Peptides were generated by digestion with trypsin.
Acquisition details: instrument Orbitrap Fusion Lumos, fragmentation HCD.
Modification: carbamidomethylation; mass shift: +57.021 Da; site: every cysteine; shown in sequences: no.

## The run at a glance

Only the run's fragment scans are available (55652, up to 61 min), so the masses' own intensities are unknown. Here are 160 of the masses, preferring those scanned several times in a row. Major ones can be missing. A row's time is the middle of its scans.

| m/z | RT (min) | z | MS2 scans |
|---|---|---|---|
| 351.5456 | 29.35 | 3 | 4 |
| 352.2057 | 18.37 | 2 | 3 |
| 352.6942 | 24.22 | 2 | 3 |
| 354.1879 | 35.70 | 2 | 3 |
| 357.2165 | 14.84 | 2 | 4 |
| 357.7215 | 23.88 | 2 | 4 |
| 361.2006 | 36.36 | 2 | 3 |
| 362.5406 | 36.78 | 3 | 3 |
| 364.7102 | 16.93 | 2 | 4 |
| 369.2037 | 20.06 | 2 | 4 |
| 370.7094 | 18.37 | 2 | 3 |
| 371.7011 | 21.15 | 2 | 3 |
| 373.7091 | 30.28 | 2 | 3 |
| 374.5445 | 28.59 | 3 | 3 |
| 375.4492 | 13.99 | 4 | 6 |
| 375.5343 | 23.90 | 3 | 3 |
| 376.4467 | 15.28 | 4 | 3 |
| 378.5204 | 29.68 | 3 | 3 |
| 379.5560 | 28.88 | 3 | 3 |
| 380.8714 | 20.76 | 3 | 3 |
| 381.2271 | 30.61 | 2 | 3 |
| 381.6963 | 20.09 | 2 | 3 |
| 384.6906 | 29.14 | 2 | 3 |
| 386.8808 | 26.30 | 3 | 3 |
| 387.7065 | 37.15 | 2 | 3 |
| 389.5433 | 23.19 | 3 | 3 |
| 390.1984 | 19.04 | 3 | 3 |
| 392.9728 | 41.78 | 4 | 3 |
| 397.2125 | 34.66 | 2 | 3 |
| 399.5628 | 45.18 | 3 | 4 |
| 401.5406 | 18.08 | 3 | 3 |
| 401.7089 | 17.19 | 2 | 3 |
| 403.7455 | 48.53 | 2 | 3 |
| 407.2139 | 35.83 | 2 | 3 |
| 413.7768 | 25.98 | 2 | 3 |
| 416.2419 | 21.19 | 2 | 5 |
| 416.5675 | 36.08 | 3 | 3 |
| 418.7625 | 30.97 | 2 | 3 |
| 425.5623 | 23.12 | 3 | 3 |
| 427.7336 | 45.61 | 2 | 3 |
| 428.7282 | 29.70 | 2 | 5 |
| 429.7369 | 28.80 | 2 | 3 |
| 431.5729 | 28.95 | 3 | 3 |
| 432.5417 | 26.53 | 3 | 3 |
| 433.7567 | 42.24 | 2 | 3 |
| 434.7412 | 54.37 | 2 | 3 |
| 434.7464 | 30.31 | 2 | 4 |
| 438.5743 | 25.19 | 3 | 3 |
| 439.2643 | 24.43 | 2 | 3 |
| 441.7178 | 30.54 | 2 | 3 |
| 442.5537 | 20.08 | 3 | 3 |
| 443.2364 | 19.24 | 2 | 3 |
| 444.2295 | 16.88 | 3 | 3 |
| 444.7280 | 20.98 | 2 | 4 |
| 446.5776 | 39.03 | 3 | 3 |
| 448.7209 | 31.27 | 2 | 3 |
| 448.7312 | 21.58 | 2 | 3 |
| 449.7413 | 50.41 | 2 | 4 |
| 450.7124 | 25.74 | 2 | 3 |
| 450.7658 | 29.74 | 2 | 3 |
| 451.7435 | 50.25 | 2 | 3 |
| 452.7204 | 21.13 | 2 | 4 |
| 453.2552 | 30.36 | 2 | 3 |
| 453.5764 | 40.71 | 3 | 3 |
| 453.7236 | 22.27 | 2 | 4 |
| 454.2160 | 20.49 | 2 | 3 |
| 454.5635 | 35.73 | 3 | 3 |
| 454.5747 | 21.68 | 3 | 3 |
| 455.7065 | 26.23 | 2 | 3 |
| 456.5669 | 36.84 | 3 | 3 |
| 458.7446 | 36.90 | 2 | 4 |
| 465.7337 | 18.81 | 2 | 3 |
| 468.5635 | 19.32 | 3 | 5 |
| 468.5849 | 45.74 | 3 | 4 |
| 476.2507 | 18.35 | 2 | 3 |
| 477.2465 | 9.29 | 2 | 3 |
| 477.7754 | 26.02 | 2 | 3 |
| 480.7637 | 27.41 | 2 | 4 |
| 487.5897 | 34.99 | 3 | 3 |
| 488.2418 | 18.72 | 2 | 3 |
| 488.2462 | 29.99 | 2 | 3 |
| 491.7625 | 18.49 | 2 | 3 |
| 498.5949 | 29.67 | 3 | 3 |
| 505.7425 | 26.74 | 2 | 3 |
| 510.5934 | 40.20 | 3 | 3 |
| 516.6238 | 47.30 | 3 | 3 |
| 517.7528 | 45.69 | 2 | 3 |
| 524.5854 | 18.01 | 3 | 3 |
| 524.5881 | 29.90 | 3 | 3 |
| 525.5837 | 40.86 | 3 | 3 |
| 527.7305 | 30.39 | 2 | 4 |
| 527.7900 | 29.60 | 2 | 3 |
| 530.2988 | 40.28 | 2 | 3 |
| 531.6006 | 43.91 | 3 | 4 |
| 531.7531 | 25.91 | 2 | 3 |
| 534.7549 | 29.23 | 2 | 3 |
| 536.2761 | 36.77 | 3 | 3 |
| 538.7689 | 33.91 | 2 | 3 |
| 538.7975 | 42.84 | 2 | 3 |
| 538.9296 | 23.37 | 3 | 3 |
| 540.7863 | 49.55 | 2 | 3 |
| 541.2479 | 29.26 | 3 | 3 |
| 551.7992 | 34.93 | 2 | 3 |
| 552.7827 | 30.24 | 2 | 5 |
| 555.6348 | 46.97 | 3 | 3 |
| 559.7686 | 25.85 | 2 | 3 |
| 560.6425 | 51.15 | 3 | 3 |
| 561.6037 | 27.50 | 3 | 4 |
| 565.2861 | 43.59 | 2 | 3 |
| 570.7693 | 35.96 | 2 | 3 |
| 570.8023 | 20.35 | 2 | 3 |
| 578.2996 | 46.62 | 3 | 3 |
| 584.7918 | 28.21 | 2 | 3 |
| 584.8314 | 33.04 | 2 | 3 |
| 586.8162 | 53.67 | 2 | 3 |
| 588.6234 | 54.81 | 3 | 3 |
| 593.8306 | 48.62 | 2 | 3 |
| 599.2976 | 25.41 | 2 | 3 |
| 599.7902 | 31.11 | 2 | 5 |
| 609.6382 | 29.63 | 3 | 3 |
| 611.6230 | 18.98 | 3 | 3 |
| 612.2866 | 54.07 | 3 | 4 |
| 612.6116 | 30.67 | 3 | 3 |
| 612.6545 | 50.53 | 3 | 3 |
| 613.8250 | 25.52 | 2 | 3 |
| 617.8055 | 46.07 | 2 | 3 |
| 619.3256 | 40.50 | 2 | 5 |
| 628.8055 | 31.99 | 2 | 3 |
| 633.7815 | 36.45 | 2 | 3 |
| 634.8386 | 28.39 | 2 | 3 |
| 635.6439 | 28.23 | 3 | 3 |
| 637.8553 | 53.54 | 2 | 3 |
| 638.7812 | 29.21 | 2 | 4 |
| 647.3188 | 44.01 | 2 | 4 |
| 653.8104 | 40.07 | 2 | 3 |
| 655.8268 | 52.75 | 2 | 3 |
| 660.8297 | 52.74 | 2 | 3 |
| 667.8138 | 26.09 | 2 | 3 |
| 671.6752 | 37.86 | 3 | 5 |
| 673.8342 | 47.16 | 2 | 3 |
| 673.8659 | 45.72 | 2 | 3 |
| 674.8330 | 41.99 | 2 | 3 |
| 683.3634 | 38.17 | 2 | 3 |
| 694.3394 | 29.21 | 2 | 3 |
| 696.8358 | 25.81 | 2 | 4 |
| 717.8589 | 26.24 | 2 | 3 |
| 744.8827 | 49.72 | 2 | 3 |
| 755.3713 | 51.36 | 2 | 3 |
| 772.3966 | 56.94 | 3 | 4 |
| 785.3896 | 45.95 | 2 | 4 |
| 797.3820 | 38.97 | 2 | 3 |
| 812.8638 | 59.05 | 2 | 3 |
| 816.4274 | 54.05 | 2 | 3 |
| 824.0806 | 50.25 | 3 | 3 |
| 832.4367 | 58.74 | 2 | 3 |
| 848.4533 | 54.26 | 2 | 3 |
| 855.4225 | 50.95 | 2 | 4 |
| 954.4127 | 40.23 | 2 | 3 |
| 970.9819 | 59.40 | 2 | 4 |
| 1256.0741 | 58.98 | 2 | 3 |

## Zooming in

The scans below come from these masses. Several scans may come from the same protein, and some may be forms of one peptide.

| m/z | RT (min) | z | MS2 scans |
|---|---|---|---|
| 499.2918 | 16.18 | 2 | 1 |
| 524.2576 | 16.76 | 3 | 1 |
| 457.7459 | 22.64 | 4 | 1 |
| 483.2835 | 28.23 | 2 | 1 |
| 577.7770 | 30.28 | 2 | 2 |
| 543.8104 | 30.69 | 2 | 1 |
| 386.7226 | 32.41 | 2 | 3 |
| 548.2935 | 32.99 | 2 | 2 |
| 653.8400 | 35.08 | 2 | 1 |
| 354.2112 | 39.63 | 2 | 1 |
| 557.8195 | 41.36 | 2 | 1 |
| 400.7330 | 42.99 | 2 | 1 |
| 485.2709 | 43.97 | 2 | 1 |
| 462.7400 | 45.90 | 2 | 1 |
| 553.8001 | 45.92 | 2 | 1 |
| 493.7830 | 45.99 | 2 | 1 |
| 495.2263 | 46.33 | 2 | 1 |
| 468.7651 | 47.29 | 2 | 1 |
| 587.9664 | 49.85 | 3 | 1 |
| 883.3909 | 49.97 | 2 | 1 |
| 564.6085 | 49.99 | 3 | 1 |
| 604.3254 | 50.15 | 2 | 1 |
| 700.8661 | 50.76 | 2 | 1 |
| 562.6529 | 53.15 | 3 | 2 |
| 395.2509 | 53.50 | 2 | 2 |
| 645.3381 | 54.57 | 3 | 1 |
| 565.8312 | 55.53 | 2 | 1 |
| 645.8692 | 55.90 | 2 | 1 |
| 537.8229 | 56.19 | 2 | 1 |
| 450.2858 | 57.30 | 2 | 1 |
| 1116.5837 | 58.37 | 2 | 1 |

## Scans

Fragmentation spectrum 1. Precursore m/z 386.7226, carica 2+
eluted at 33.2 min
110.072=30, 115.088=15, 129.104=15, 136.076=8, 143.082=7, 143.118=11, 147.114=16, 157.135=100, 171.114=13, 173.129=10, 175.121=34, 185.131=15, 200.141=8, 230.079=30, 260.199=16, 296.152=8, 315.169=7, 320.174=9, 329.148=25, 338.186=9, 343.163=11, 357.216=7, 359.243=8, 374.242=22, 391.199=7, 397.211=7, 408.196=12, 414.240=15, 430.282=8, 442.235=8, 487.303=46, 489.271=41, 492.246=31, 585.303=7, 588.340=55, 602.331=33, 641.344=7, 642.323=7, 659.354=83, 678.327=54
Labelled peaks: 175.121 y1, 359.243 y3, 430.282 y4, 487.303 y5, 602.331 y6, 659.354 y7, 171.114 b2, 343.163 b4, 585.303 y6-NH3, 642.323 y7-NH3, 143.118 a2, 315.169 a4, 230.079 int. GN(+0.98)G
Leading candidate: LGN(+0.98)GAALR, very high

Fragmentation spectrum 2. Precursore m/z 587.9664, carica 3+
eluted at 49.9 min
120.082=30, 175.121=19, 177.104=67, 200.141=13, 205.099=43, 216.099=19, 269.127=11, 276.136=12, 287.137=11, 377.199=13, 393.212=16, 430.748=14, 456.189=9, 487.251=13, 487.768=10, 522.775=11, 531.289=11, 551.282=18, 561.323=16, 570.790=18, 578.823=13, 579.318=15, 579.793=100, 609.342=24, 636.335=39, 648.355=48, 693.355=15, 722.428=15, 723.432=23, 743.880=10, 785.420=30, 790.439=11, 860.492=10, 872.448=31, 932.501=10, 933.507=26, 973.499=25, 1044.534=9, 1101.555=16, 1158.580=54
Labelled peaks: 175.121 y1, 377.199 y3, 561.323 y5, 648.355 y6, 785.420 y7, 393.212 y7(2+), 872.448 y8, 973.499 y9, 487.251 y9(2+), 1044.534 y10, 522.775 y10(2+), 1101.555 y11, 551.282 y11(2+), 1158.580 y12, 579.793 y12(2+), 636.335 y13(2+), 743.880 y15(2+), 205.099 b2, 276.136 b3, 693.355 b15(2+), 570.790 y12-H2O(2+), 177.104 a2, 216.099 int. TN, 269.127 int. ATN-H2O, 287.137 int. ATN, 120.082 imm. F
Leading candidate: GFATNIGGATSHSAIMAR, very high

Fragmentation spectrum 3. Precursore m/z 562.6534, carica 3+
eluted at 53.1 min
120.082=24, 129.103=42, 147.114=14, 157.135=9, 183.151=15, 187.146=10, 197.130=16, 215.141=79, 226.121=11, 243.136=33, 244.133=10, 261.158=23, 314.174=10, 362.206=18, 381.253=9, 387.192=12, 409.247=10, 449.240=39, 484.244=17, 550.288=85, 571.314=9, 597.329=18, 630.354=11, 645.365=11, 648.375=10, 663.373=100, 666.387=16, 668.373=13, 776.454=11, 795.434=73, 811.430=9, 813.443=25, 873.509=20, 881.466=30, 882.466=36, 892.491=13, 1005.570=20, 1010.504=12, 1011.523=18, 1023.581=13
Labelled peaks: 147.114 y1, 261.158 y2, 362.206 y3, 449.240 y4, 550.288 y5, 663.373 y6, 776.454 y7, 873.509 y8, 630.354 y11(2+), 243.136 b2, 314.174 b3, 813.443 b7, 1023.581 b9, 129.103 y1-H2O, 244.133 y2-NH3, 645.365 y6-H2O, 409.247 b4-H2O, 666.387 b6-H2O, 795.434 b7-H2O, 892.491 b8-H2O, 1005.570 b9-H2O, 215.141 a2, 387.192 int. KEE, 484.244 int. KEEP
Leading candidate: ELALKEEPILTSTNK, very high

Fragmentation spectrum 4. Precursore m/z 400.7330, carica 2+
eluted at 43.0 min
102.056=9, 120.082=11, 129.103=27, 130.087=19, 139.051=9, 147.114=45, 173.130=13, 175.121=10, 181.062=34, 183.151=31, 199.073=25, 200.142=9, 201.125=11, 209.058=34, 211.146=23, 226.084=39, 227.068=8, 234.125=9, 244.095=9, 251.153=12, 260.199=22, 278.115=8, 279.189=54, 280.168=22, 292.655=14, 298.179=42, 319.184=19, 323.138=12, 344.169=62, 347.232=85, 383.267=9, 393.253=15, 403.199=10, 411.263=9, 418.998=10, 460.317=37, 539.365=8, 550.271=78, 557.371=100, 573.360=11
Labelled peaks: 147.114 y1, 260.199 y2, 347.232 y3, 460.317 y4, 557.371 y5, 279.189 y5(2+), 244.095 b2, 129.103 y1-H2O, 130.087 y1-NH3, 539.365 y5-H2O, 226.084 b2-H2O, 227.068 b2-NH3, 323.138 b3-H2O, 102.056 a1, 173.130 int. LS-CO, 183.151 int. PL-CO, 201.125 int. LS, 211.146 int. PL, 280.168 int. PLS-H2O, 298.179 int. PLS, 411.263 int. PLSL
Leading candidate: ENPLSLK, high

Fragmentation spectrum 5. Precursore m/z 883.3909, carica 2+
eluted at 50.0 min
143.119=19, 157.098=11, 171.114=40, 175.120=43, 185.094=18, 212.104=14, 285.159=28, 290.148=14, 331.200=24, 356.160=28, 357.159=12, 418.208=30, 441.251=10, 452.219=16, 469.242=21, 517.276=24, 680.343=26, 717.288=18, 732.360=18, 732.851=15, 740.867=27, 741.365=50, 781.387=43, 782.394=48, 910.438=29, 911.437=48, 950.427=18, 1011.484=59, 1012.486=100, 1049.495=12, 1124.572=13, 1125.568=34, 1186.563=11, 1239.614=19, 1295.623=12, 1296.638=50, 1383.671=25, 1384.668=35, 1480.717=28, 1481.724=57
Labelled peaks: 331.200 y3, 950.427 y8, 1049.495 y9, 1186.563 y10, 717.288 b6
Leading candidate: TDESFHVFDENNPSK, high
Further peaks fit a co-eluting peptide: VANPSGNLTETYVQDR (2+, m/z 882.44): 171.114 b2, 175.120 y1, 285.159 b3, 290.148 y2, 418.208 y3, 469.242 b5, 517.276 y4, 680.343 y5, 781.387 y6, 910.438 y7, 1011.484 y8, 1124.572 y9, 1295.623 y11

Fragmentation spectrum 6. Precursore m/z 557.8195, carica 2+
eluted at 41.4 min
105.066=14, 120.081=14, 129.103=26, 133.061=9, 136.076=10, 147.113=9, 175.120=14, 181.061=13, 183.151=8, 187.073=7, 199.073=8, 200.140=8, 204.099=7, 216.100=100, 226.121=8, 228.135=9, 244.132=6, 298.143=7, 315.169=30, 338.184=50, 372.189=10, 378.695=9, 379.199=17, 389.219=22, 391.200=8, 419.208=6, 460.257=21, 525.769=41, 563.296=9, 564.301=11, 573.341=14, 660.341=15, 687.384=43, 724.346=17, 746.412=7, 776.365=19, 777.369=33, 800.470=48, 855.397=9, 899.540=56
Labelled peaks: 147.113 y1, 389.219 y3, 460.257 y4, 573.341 y5, 687.384 y6, 800.470 y7, 899.540 y8, 216.100 b2, 315.169 b3, 129.103 y1-H2O, 372.189 y3-NH3, 199.073 b2-NH3, 298.143 b3-NH3, 200.140 int. QV-CO, 228.135 int. QV
Leading candidate: SQVINLANQK, very high

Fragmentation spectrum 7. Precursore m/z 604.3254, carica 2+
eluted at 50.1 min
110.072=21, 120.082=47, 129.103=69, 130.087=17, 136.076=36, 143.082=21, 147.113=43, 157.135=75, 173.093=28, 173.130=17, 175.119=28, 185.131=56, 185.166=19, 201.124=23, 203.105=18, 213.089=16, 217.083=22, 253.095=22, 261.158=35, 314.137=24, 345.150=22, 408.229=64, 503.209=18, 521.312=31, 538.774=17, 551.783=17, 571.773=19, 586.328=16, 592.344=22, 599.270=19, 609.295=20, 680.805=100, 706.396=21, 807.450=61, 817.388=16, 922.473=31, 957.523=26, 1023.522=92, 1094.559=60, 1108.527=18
Labelled peaks: 147.113 y1, 261.158 y2, 408.229 y3, 521.312 y4, 592.344 y5, 706.396 y6, 807.450 y7, 922.473 y8, 1023.522 y9, 1094.559 y10, 185.131 b2, 129.103 y1-H2O, 130.087 y1-NH3, 538.774 y10-H2O(2+), 599.270 b6-NH3, 157.135 a2, 173.093 int. AT, 217.083 int. TD, 120.082 imm. F
Leading candidate: IATDTNAIFNK, very high

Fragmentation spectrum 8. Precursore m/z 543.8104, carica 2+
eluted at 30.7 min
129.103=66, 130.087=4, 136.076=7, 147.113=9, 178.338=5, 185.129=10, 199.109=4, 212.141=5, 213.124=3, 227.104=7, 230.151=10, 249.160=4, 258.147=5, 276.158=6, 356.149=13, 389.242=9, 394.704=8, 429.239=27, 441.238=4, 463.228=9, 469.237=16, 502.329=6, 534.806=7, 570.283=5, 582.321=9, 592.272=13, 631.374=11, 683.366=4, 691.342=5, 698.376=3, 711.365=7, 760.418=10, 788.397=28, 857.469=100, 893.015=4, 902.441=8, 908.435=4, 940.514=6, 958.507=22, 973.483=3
Labelled peaks: 147.113 y1, 276.158 y2, 389.242 y3, 502.329 y4, 631.374 y5, 760.418 y6, 857.469 y7, 429.239 y7(2+), 958.507 y8, 230.151 b2, 698.376 b6, 940.514 b8, 129.103 y1-H2O, 130.087 y1-NH3, 258.147 y2-H2O, 212.141 b2-H2O, 213.124 b2-NH3, 534.806 precursor-H2O(2+), 199.109 int. TP, 227.104 int. PQ(+0.98), 356.149 int. PQ(+0.98)E, 469.237 int. PQ(+0.98)EI, 582.321 int. PQ(+0.98)EII, 711.365 int. PQ(+0.98)EIIE
Leading candidate: KTPQ(+0.98)EIIEK, very high

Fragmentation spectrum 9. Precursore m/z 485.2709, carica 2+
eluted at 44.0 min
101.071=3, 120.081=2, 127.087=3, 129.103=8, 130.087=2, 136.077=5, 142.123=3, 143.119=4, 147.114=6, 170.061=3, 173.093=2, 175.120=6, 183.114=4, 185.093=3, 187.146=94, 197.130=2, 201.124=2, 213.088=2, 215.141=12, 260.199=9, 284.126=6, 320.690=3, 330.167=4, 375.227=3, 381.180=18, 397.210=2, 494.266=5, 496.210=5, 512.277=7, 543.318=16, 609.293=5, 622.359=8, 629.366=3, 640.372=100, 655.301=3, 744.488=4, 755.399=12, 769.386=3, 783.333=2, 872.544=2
Labelled peaks: 147.114 y1, 260.199 y2, 375.227 y3, 543.318 y5, 640.372 y6, 320.690 y6(2+), 755.399 y7, 215.141 b2, 330.167 b3, 129.103 y1-H2O, 130.087 y1-NH3, 622.359 y6-H2O, 197.130 b2-H2O, 187.146 a2, 185.093 int. DP-CO, 213.088 int. DP, 284.126 int. PAD, 381.180 int. DPPA, 397.210 int. PADI, 494.266 int. PPADI
Leading candidate: TIDPPADIK, very high

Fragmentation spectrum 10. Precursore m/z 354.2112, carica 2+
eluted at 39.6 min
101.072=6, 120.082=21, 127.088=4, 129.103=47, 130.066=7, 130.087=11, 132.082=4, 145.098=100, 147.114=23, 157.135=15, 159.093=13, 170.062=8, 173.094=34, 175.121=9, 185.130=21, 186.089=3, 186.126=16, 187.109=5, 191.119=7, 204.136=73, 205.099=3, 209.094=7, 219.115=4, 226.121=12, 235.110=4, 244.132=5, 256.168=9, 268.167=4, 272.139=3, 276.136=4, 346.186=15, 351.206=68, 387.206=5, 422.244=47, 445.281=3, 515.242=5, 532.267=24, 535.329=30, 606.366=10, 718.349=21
Labelled peaks: 147.114 y1, 204.136 y2, 351.206 y3, 422.244 y4, 535.329 y5, 268.167 y5(2+), 606.366 y6, 173.094 b2, 129.103 y1-H2O, 130.087 y1-NH3, 186.126 y2-H2O, 187.109 y2-NH3, 145.098 a2, 157.135 int. AL-CO, 185.130 int. AL, 191.119 int. AF-CO, 205.099 int. FG, 219.115 int. AF, 256.168 int. ALA, 276.136 int. AFG, 120.082 imm. F
Leading candidate: TALAFGK, very high

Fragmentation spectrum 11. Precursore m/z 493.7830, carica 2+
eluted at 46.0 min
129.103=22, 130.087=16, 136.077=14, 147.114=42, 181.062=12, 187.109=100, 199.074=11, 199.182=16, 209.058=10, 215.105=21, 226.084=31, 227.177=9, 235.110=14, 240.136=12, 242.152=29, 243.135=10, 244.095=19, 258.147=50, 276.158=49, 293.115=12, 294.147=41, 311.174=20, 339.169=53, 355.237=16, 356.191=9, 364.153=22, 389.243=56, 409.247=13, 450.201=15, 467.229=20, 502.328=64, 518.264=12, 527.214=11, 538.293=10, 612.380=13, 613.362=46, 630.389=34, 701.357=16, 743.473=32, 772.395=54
Labelled peaks: 147.114 y1, 276.158 y2, 389.243 y3, 502.328 y4, 630.389 y5, 743.473 y6, 244.095 b2, 129.103 y1-H2O, 130.087 y1-NH3, 258.147 y2-H2O, 612.380 y5-H2O, 613.362 y5-NH3, 226.084 b2-H2O, 339.169 b3-H2O, 467.229 b4-H2O, 199.182 int. II-CO, 227.177 int. II, 242.152 int. LQ, 243.135 int. IE, 355.237 int. LQI
Leading candidate: ENLQIIEK, very high

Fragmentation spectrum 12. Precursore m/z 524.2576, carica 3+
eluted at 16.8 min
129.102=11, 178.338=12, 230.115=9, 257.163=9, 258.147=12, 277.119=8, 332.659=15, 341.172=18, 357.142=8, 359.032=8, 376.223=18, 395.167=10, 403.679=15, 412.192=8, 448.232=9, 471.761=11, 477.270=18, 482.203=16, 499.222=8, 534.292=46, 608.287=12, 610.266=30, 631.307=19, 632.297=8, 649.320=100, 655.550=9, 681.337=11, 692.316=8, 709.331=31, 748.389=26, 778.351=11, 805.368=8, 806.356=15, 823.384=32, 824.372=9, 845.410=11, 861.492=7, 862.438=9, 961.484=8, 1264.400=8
Labelled peaks: 376.223 y3, 477.270 y4, 534.292 y5, 649.320 y6, 748.389 y7, 862.438 y8, 482.203 b4, 610.266 b5, 709.331 b6, 823.384 b7, 412.192 b7(2+), 129.102 y1-H2O, 257.163 y2-H2O, 258.147 y2-NH3, 631.307 y6-H2O, 632.297 y6-NH3, 845.410 y8-NH3, 805.368 b7-H2O, 806.356 b7-NH3, 403.679 b7-NH3(2+), 681.337 a6, 230.115 int. TQ
Leading candidate: TNEHQVNVN(+0.98)GTTQK, very high

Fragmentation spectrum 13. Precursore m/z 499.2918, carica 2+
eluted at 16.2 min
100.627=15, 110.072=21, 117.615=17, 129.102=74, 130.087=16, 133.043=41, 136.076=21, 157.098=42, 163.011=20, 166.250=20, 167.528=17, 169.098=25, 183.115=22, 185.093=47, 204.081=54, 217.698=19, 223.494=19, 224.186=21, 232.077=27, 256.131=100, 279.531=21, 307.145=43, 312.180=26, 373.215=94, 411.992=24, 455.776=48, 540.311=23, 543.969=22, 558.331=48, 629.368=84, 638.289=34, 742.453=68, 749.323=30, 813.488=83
Labelled peaks: 373.215 y3, 558.331 y5, 629.368 y6, 742.453 y7, 813.488 y8, 455.776 y9(2+), 185.093 b2, 256.131 b3, 129.102 y1-H2O, 130.087 y1-NH3, 157.098 a2, 169.098 int. PA
Leading candidate: SPALAGKPEK, very high

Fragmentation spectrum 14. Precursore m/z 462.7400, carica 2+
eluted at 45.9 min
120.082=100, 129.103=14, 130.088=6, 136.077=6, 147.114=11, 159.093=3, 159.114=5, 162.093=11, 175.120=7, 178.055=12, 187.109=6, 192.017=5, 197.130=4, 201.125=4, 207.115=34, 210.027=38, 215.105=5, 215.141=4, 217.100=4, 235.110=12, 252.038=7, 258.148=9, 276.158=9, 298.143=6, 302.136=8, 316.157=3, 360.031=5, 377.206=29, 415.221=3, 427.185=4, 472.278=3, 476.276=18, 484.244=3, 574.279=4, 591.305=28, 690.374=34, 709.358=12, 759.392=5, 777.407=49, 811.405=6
Labelled peaks: 147.114 y1, 276.158 y2, 377.206 y3, 476.276 y4, 591.305 y5, 690.374 y6, 777.407 y7, 235.110 b2, 129.103 y1-H2O, 130.088 y1-NH3, 258.148 y2-H2O, 574.279 y5-NH3, 759.392 y7-H2O, 217.100 b2-H2O, 207.115 a2, 159.114 int. SV-CO, 187.109 int. SV, 201.125 int. VT, 215.105 int. VD, 302.136 int. SVD, 415.221 int. VDVT, 120.082 imm. F
Leading candidate: FSVDVTEK, very high

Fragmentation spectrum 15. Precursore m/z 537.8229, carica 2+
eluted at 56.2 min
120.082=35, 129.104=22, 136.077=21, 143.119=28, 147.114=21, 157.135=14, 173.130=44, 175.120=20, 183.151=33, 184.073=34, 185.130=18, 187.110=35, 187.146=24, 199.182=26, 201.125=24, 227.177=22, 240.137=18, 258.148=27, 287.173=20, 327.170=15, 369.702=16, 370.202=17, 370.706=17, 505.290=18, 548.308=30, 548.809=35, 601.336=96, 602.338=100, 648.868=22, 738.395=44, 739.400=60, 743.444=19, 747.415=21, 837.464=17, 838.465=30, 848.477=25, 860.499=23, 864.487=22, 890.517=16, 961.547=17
Labelled peaks: 147.114 y1, 890.517 y8, 961.547 y9, 185.130 b2, 743.444 b7, 129.104 y1-H2O, 201.125 y2-NH3, 157.135 a2, 120.082 imm. F
Leading candidate: IAFAQVLNAK, high

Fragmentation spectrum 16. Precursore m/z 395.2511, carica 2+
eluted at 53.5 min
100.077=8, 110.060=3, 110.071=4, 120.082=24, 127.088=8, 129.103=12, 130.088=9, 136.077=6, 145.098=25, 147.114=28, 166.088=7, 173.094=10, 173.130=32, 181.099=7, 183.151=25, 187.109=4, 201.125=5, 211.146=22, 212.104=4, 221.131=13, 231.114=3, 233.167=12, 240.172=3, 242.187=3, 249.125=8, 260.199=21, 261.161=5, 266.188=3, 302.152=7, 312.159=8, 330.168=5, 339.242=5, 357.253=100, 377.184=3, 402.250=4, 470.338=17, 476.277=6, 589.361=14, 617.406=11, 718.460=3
Labelled peaks: 147.114 y1, 260.199 y2, 357.253 y3, 470.338 y4, 617.406 y5, 718.460 y6, 173.094 b2, 129.103 y1-H2O, 130.088 y1-NH3, 242.187 y2-H2O, 339.242 y3-H2O, 302.152 b3-H2O, 145.098 a2, 183.151 int. IP-CO, 211.146 int. IP, 221.131 int. TF-CO, 231.114 int. TF-H2O, 233.167 int. FI-CO, 249.125 int. TF, 261.161 int. FI, 120.082 imm. F
Leading candidate: ATFIPLK, very high

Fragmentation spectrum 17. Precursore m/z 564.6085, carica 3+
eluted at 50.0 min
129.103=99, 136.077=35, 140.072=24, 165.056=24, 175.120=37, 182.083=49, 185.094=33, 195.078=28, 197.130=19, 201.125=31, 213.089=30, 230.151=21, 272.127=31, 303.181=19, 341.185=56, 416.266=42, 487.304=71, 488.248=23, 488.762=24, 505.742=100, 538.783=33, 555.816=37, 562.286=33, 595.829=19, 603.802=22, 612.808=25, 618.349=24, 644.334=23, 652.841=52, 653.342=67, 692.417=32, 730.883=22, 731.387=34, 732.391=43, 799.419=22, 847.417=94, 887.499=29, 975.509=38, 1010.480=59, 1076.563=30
Labelled peaks: 182.083 y1, 1010.480 b8, 505.742 b8(2+), 562.286 b9(2+), 612.808 b10(2+), 603.802 b10-H2O(2+), 136.077 imm. Y
Leading candidate: VHRPFEEDITSQAY, moderate

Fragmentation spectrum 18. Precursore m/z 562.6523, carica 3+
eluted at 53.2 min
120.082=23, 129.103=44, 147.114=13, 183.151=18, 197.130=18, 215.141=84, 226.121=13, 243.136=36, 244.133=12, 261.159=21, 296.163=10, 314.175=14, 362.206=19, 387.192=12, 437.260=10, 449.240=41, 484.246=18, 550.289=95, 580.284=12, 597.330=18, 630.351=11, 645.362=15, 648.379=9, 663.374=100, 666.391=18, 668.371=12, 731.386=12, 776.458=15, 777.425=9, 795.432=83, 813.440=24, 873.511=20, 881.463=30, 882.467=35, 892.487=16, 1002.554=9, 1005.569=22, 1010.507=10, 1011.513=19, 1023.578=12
Same precursor as scan 3 and at about the same time. The peaks in common include that scan's y2, y3, y4, y5, y6, y7, y8 and y11(2+).
Labelled peaks: 147.114 y1, 261.159 y2, 362.206 y3, 449.240 y4, 550.289 y5, 663.374 y6, 776.458 y7, 873.511 y8, 437.260 y8(2+), 1002.554 y9, 630.351 y11(2+), 243.136 b2, 314.175 b3, 813.440 b7, 1023.578 b9, 129.103 y1-H2O, 244.133 y2-NH3, 645.362 y6-H2O, 296.163 b3-H2O, 666.391 b6-H2O, 795.432 b7-H2O, 892.487 b8-H2O, 1005.569 b9-H2O, 215.141 a2, 387.192 int. KEE, 484.246 int. KEEP
Leading candidate: ELALKEEPILTSTNK, very high

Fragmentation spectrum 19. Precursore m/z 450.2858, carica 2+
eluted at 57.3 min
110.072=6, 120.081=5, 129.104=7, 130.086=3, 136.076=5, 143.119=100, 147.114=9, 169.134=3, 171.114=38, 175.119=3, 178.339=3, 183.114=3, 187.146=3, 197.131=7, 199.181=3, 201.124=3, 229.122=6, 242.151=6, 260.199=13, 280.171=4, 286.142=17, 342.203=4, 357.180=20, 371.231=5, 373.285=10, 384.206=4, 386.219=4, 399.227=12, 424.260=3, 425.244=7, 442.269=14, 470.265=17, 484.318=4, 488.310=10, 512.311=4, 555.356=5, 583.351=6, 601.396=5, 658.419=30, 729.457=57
Labelled peaks: 147.114 y1, 260.199 y2, 373.285 y3, 488.310 y4, 601.396 y5, 658.419 y6, 729.457 y7, 171.114 b2, 242.151 b3, 129.104 y1-H2O, 130.086 y1-NH3, 143.119 a2, 201.124 int. LD-CO, 229.122 int. LD, 286.142 int. GLD, 342.203 int. LDL, 357.180 int. AGLD, 399.227 int. GLDL
Leading candidate: GLAGLDLLK, very high

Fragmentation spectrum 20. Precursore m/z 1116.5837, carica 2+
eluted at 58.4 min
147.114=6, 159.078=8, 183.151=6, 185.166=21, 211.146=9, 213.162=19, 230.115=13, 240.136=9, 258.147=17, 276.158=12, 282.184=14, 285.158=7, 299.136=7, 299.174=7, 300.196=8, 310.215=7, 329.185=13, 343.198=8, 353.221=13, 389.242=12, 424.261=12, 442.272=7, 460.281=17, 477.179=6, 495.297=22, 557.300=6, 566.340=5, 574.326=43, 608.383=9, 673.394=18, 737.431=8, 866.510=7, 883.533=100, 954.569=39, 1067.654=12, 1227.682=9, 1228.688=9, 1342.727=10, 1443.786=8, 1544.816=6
Labelled peaks: 147.114 y1, 276.158 y2, 389.242 y3, 460.281 y4, 574.326 y5, 673.394 y6, 883.533 y8, 954.569 y9, 1067.654 y10, 1227.682 y11, 213.162 b2, 300.196 b3, 442.272 b5, 258.147 y2-H2O, 557.300 y5-NH3, 866.510 y8-NH3, 282.184 b3-H2O, 353.221 b4-H2O, 424.261 b5-H2O, 185.166 a2, 159.078 int. SA, 183.151 int. PL-CO, 211.146 int. PL, 230.115 int. SAA, 285.158 int. VNA, 299.174 int. NAL, 310.215 int. PLV, 329.185 int. VSAA, 477.179 int. CTTN, 495.297 int. PLVNA, 608.383 int. PLVNAL, 1228.688 y11+i
Leading candidate: IVSAASCTTNCLAPLVNALEK, very high

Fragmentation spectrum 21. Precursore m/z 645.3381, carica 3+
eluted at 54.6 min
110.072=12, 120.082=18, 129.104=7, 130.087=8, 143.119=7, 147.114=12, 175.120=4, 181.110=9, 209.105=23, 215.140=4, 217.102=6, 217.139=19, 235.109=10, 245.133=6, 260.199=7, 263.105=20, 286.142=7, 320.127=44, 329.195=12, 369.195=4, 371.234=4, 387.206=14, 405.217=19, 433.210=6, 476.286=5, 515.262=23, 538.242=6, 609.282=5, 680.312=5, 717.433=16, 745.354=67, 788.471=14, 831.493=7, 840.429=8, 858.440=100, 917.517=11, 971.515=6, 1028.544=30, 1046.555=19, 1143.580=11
Labelled peaks: 147.114 y1, 260.199 y2, 831.493 y7, 209.105 b2, 538.242 b5, 609.282 b6, 680.312 b7, 129.104 y1-H2O, 130.087 y1-NH3, 371.234 y3-H2O, 181.110 a2, 110.072 imm. H
Leading candidate: HATNNAANTAHTLLDELK, high
Further peaks fit a co-eluting peptide: FDGILTEGEGPR (2+, m/z 645.82): 175.120 y1, 263.105 b2, 320.127 b3, 329.195 y3, 433.210 b4, 515.262 y5, 745.354 y7, 858.440 y8, 1028.544 y10, 1143.580 y11

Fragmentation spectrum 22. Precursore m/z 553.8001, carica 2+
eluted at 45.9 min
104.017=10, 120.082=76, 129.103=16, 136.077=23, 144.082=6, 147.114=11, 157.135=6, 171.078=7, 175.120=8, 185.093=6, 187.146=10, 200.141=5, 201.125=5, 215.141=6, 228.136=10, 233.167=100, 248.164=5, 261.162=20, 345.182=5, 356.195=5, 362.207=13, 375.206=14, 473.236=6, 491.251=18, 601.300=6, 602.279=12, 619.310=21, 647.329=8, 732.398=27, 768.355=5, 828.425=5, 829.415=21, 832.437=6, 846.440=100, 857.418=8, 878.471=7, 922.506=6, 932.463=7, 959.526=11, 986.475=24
Labelled peaks: 147.114 y1, 248.164 y2, 362.207 y3, 491.251 y4, 619.310 y5, 732.398 y6, 846.440 y7, 959.526 y8, 261.162 b2, 375.206 b3, 129.103 y1-H2O, 345.182 y3-NH3, 473.236 y4-H2O, 601.300 y5-H2O, 602.279 y5-NH3, 828.425 y7-H2O, 829.415 y7-NH3, 233.167 a2, 200.141 int. IN-CO, 228.136 int. IN, 356.195 int. NLQ, 120.082 imm. F
Leading candidate: FINLQENTK, very high

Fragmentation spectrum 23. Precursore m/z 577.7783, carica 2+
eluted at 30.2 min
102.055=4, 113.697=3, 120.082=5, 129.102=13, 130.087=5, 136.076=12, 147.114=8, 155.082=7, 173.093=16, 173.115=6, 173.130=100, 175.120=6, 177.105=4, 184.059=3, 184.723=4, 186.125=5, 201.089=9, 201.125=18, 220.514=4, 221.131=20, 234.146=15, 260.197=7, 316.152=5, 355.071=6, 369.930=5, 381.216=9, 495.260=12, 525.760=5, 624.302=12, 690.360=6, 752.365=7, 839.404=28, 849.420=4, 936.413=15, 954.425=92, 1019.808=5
Labelled peaks: 147.114 y1, 234.146 y2, 381.216 y3, 495.260 y4, 624.302 y5, 752.365 y6, 954.425 y8, 201.125 b2, 316.152 b3, 129.102 y1-H2O, 130.087 y1-NH3, 936.413 y8-H2O, 173.130 a2, 102.055 imm. E, 120.082 imm. F
Leading candidate: SIDSQENFSK, very high

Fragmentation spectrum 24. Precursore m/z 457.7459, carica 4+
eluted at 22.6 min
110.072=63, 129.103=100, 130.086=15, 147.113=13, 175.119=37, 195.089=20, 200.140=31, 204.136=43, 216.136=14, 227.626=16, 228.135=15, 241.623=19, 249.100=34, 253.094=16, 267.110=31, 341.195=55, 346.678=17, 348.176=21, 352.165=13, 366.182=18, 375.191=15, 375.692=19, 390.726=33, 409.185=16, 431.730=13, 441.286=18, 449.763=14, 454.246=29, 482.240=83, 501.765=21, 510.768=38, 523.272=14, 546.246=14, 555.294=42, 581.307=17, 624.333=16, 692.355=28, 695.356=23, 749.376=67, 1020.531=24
Labelled peaks: 147.113 y1, 204.136 y2, 341.195 y3, 555.294 y5, 692.355 y6, 346.678 y6(2+), 749.376 y7, 375.191 y7(2+), 431.730 y8(2+), 1020.531 y10, 510.768 y10(2+), 624.333 y12(2+), 216.136 b2, 482.240 b4, 241.623 b4(2+), 581.307 b5, 695.356 b6, 348.176 b6(2+), 129.103 y1-H2O, 130.086 y1-NH3, 366.182 y7-H2O(2+), 501.765 y10-H2O(2+), 454.246 a4, 195.089 int. GH, 200.140 int. NI-CO, 228.135 int. NI, 249.100 int. EH-H2O, 253.094 int. DH, 267.110 int. EH, 352.165 int. HVD, 409.185 int. GHVD, 110.072 imm. H
Leading candidate: SKEHVNIGTIGHVDHGK, very high

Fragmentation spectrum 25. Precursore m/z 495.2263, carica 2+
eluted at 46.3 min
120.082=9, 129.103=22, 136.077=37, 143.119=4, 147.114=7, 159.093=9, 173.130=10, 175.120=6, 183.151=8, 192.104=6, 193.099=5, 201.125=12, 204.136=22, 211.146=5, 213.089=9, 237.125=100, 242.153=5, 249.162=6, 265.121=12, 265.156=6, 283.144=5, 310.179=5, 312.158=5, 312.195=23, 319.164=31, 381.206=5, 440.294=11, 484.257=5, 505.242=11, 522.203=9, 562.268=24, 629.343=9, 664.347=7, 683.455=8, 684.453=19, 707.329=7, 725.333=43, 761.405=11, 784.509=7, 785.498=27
Labelled peaks: 147.114 y1, 204.136 y2, 319.164 y3, 505.242 y4, 562.268 y5, 725.333 y6, 265.121 b2, 129.103 y1-H2O, 237.125 a2, 522.203 int. YGWN(+0.98), 136.077 imm. Y, 159.093 imm. W
Leading candidate: TYYGWN(+0.98)GK, very high

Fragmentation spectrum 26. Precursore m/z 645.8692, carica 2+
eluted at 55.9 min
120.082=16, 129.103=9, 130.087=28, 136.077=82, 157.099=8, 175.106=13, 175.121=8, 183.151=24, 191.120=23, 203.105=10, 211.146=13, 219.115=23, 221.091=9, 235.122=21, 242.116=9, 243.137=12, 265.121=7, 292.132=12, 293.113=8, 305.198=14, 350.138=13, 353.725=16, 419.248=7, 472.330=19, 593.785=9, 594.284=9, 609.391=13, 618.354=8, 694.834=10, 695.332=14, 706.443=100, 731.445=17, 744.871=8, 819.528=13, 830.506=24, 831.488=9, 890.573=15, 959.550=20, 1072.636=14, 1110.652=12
Labelled peaks: 618.354 y5, 830.506 y7, 959.550 y8, 1072.636 y9, 219.115 b2, 129.103 y1-H2O, 130.087 y1-NH3, 191.120 a2, 120.082 imm. F
Leading candidate: AFLEVIEDVKK, high

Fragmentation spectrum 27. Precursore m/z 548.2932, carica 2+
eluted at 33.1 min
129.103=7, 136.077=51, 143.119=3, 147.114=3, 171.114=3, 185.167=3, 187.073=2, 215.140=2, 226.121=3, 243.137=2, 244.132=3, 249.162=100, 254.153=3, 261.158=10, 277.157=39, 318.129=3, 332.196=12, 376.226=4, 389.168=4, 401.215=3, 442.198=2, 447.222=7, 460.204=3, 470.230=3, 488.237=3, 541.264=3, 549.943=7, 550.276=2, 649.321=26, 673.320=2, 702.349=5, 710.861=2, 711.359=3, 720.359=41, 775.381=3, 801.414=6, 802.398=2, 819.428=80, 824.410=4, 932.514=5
Labelled peaks: 147.114 y1, 261.158 y2, 332.196 y3, 447.222 y4, 649.321 y6, 720.359 y7, 819.428 y8, 932.514 y9, 277.157 b2, 376.226 b3, 129.103 y1-H2O, 244.132 y2-NH3, 702.349 y7-H2O, 801.414 y8-H2O, 802.398 y8-NH3, 401.215 y8-H2O(2+), 249.162 a2, 143.119 int. VA-CO, 171.114 int. VA, 187.073 int. DA, 389.168 int. ATTD, 136.077 imm. Y
Leading candidate: YIVATTDANK, very high

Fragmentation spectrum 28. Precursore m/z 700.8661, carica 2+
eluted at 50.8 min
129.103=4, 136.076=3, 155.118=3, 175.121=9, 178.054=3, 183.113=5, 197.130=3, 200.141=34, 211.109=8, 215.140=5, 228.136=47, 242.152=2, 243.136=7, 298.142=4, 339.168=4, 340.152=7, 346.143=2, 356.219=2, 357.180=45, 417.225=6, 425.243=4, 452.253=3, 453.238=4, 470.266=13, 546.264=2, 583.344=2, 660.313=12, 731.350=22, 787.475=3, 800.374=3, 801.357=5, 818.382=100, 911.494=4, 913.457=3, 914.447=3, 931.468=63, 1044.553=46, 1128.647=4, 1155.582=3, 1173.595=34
Labelled peaks: 175.121 y1, 417.225 y3, 546.264 y4, 660.313 y5, 731.350 y6, 818.382 y7, 931.468 y8, 1044.553 y9, 1173.595 y10, 228.136 b2, 357.180 b3, 470.266 b4, 800.374 y7-H2O, 801.357 y7-NH3, 913.457 y8-H2O, 914.447 y8-NH3, 1155.582 y10-H2O, 211.109 b2-NH3, 339.168 b3-H2O, 340.152 b3-NH3, 452.253 b4-H2O, 453.238 b4-NH3, 200.141 a2, 215.140 int. LE-CO, 243.136 int. LE, 356.219 int. LEL
Leading candidate: NLELISANENQR, very high

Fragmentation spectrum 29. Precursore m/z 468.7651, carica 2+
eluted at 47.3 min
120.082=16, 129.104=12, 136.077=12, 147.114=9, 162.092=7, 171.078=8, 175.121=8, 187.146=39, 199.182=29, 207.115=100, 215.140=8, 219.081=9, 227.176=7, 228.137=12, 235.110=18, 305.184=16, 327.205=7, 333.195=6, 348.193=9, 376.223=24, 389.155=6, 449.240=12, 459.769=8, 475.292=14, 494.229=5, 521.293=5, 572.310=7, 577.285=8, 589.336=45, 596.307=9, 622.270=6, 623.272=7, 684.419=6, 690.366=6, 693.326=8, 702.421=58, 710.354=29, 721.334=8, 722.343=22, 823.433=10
Labelled peaks: 147.114 y1, 348.193 y3, 449.240 y4, 596.307 y5, 710.354 y6, 823.433 y7, 227.176 b2, 589.336 b5, 129.104 y1-H2O, 693.326 y6-NH3, 572.310 b5-NH3, 199.182 a2, 120.082 imm. F
Leading candidate: LLNFTNSK, very high

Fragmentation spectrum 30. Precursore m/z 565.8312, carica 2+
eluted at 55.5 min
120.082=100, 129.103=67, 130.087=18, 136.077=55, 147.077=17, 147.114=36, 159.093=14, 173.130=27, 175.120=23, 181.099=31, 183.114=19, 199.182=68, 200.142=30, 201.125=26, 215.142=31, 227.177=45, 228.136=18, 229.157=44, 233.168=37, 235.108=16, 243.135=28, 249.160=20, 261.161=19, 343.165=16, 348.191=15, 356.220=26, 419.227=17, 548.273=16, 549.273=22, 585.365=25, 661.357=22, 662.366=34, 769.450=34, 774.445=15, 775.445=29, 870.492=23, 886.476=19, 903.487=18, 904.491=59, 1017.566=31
Labelled peaks: 147.114 y1, 348.191 y3, 419.227 y4, 548.273 y5, 661.357 y6, 774.445 y7, 903.487 y8, 227.177 b2, 356.220 b3, 129.103 y1-H2O, 130.087 y1-NH3, 199.182 a2, 549.273 y5+i, 662.366 y6+i, 775.445 y7+i, 904.491 y8+i
Leading candidate: ILEIIEANSK via the M+1 peak, very high

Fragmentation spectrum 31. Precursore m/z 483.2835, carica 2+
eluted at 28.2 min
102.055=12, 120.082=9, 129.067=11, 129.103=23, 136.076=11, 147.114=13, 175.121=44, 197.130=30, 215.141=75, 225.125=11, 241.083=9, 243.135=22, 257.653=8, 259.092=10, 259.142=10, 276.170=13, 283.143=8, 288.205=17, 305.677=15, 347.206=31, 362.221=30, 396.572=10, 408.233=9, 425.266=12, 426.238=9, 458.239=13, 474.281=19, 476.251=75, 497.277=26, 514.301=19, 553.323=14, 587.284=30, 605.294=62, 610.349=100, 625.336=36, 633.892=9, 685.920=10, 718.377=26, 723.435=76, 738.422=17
Labelled peaks: 175.121 y1, 288.205 y2, 425.266 y3, 553.323 y4, 610.349 y5, 305.677 y5(2+), 723.435 y6, 362.221 y6(2+), 243.135 b2, 408.233 y3-NH3, 225.125 b2-H2O, 102.055 a1, 215.141 a2, 474.281 precursor-H2O(2+)
Leading candidate: EIIGQHIR, very high

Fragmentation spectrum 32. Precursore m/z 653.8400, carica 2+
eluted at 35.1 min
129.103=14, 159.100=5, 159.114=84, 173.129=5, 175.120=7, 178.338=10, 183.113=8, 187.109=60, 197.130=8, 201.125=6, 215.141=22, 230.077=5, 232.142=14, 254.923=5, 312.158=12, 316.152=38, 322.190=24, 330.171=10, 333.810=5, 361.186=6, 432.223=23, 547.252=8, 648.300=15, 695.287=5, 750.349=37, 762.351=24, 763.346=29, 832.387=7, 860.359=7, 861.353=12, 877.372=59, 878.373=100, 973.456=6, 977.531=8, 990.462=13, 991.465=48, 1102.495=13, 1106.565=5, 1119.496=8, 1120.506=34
Labelled peaks: 175.120 y1, 322.190 y2, 750.349 y6, 977.531 y8, 1106.565 y9, 201.125 b2, 330.171 b3, 183.113 b2-H2O, 312.158 b3-H2O, 173.129 a2
Leading candidate: VTEVKPSEDFR, high

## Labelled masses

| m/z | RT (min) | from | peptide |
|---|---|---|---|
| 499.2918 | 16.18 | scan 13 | SPALAGKPEK |
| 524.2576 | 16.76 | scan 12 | TNEHQVNVN(+0.98)GTTQK |
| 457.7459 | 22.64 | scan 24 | SKEHVNIGTIGHVDHGK |
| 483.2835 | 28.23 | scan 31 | EIIGQHIR |
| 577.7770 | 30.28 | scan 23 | SIDSQENFSK |
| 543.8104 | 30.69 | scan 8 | KTPQ(+0.98)EIIEK |
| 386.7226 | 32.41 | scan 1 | LGN(+0.98)GAALR |
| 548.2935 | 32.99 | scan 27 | YIVATTDANK |
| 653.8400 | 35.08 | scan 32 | VTEVKPSEDFR |
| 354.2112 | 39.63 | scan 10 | TALAFGK |
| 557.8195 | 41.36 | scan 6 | SQVINLANQK |
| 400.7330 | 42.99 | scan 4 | ENPLSLK |
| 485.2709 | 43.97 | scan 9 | TIDPPADIK |
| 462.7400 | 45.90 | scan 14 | FSVDVTEK |
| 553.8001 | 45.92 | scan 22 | FINLQENTK |
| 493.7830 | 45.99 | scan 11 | ENLQIIEK |
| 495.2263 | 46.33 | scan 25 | TYYGWN(+0.98)GK |
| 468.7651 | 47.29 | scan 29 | LLNFTNSK |
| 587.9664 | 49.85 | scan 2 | GFATNIGGATSHSAIMAR |
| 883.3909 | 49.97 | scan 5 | TDESFHVFDENNPSK |
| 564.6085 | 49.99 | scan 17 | VHRPFEEDITSQAY (uncertain) |
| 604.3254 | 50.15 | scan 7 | IATDTNAIFNK |
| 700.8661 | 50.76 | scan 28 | NLELISANENQR |
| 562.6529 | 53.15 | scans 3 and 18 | ELALKEEPILTSTNK |
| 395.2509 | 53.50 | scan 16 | ATFIPLK |
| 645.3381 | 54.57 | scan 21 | HATNNAANTAHTLLDELK |
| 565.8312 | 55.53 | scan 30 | ILEIIEANSK via the M+1 peak |
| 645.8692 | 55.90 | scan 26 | AFLEVIEDVKK |
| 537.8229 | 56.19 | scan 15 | IAFAQVLNAK |
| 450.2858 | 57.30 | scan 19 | GLAGLDLLK |
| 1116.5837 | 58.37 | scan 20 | IVSAASCTTNCLAPLVNALEK |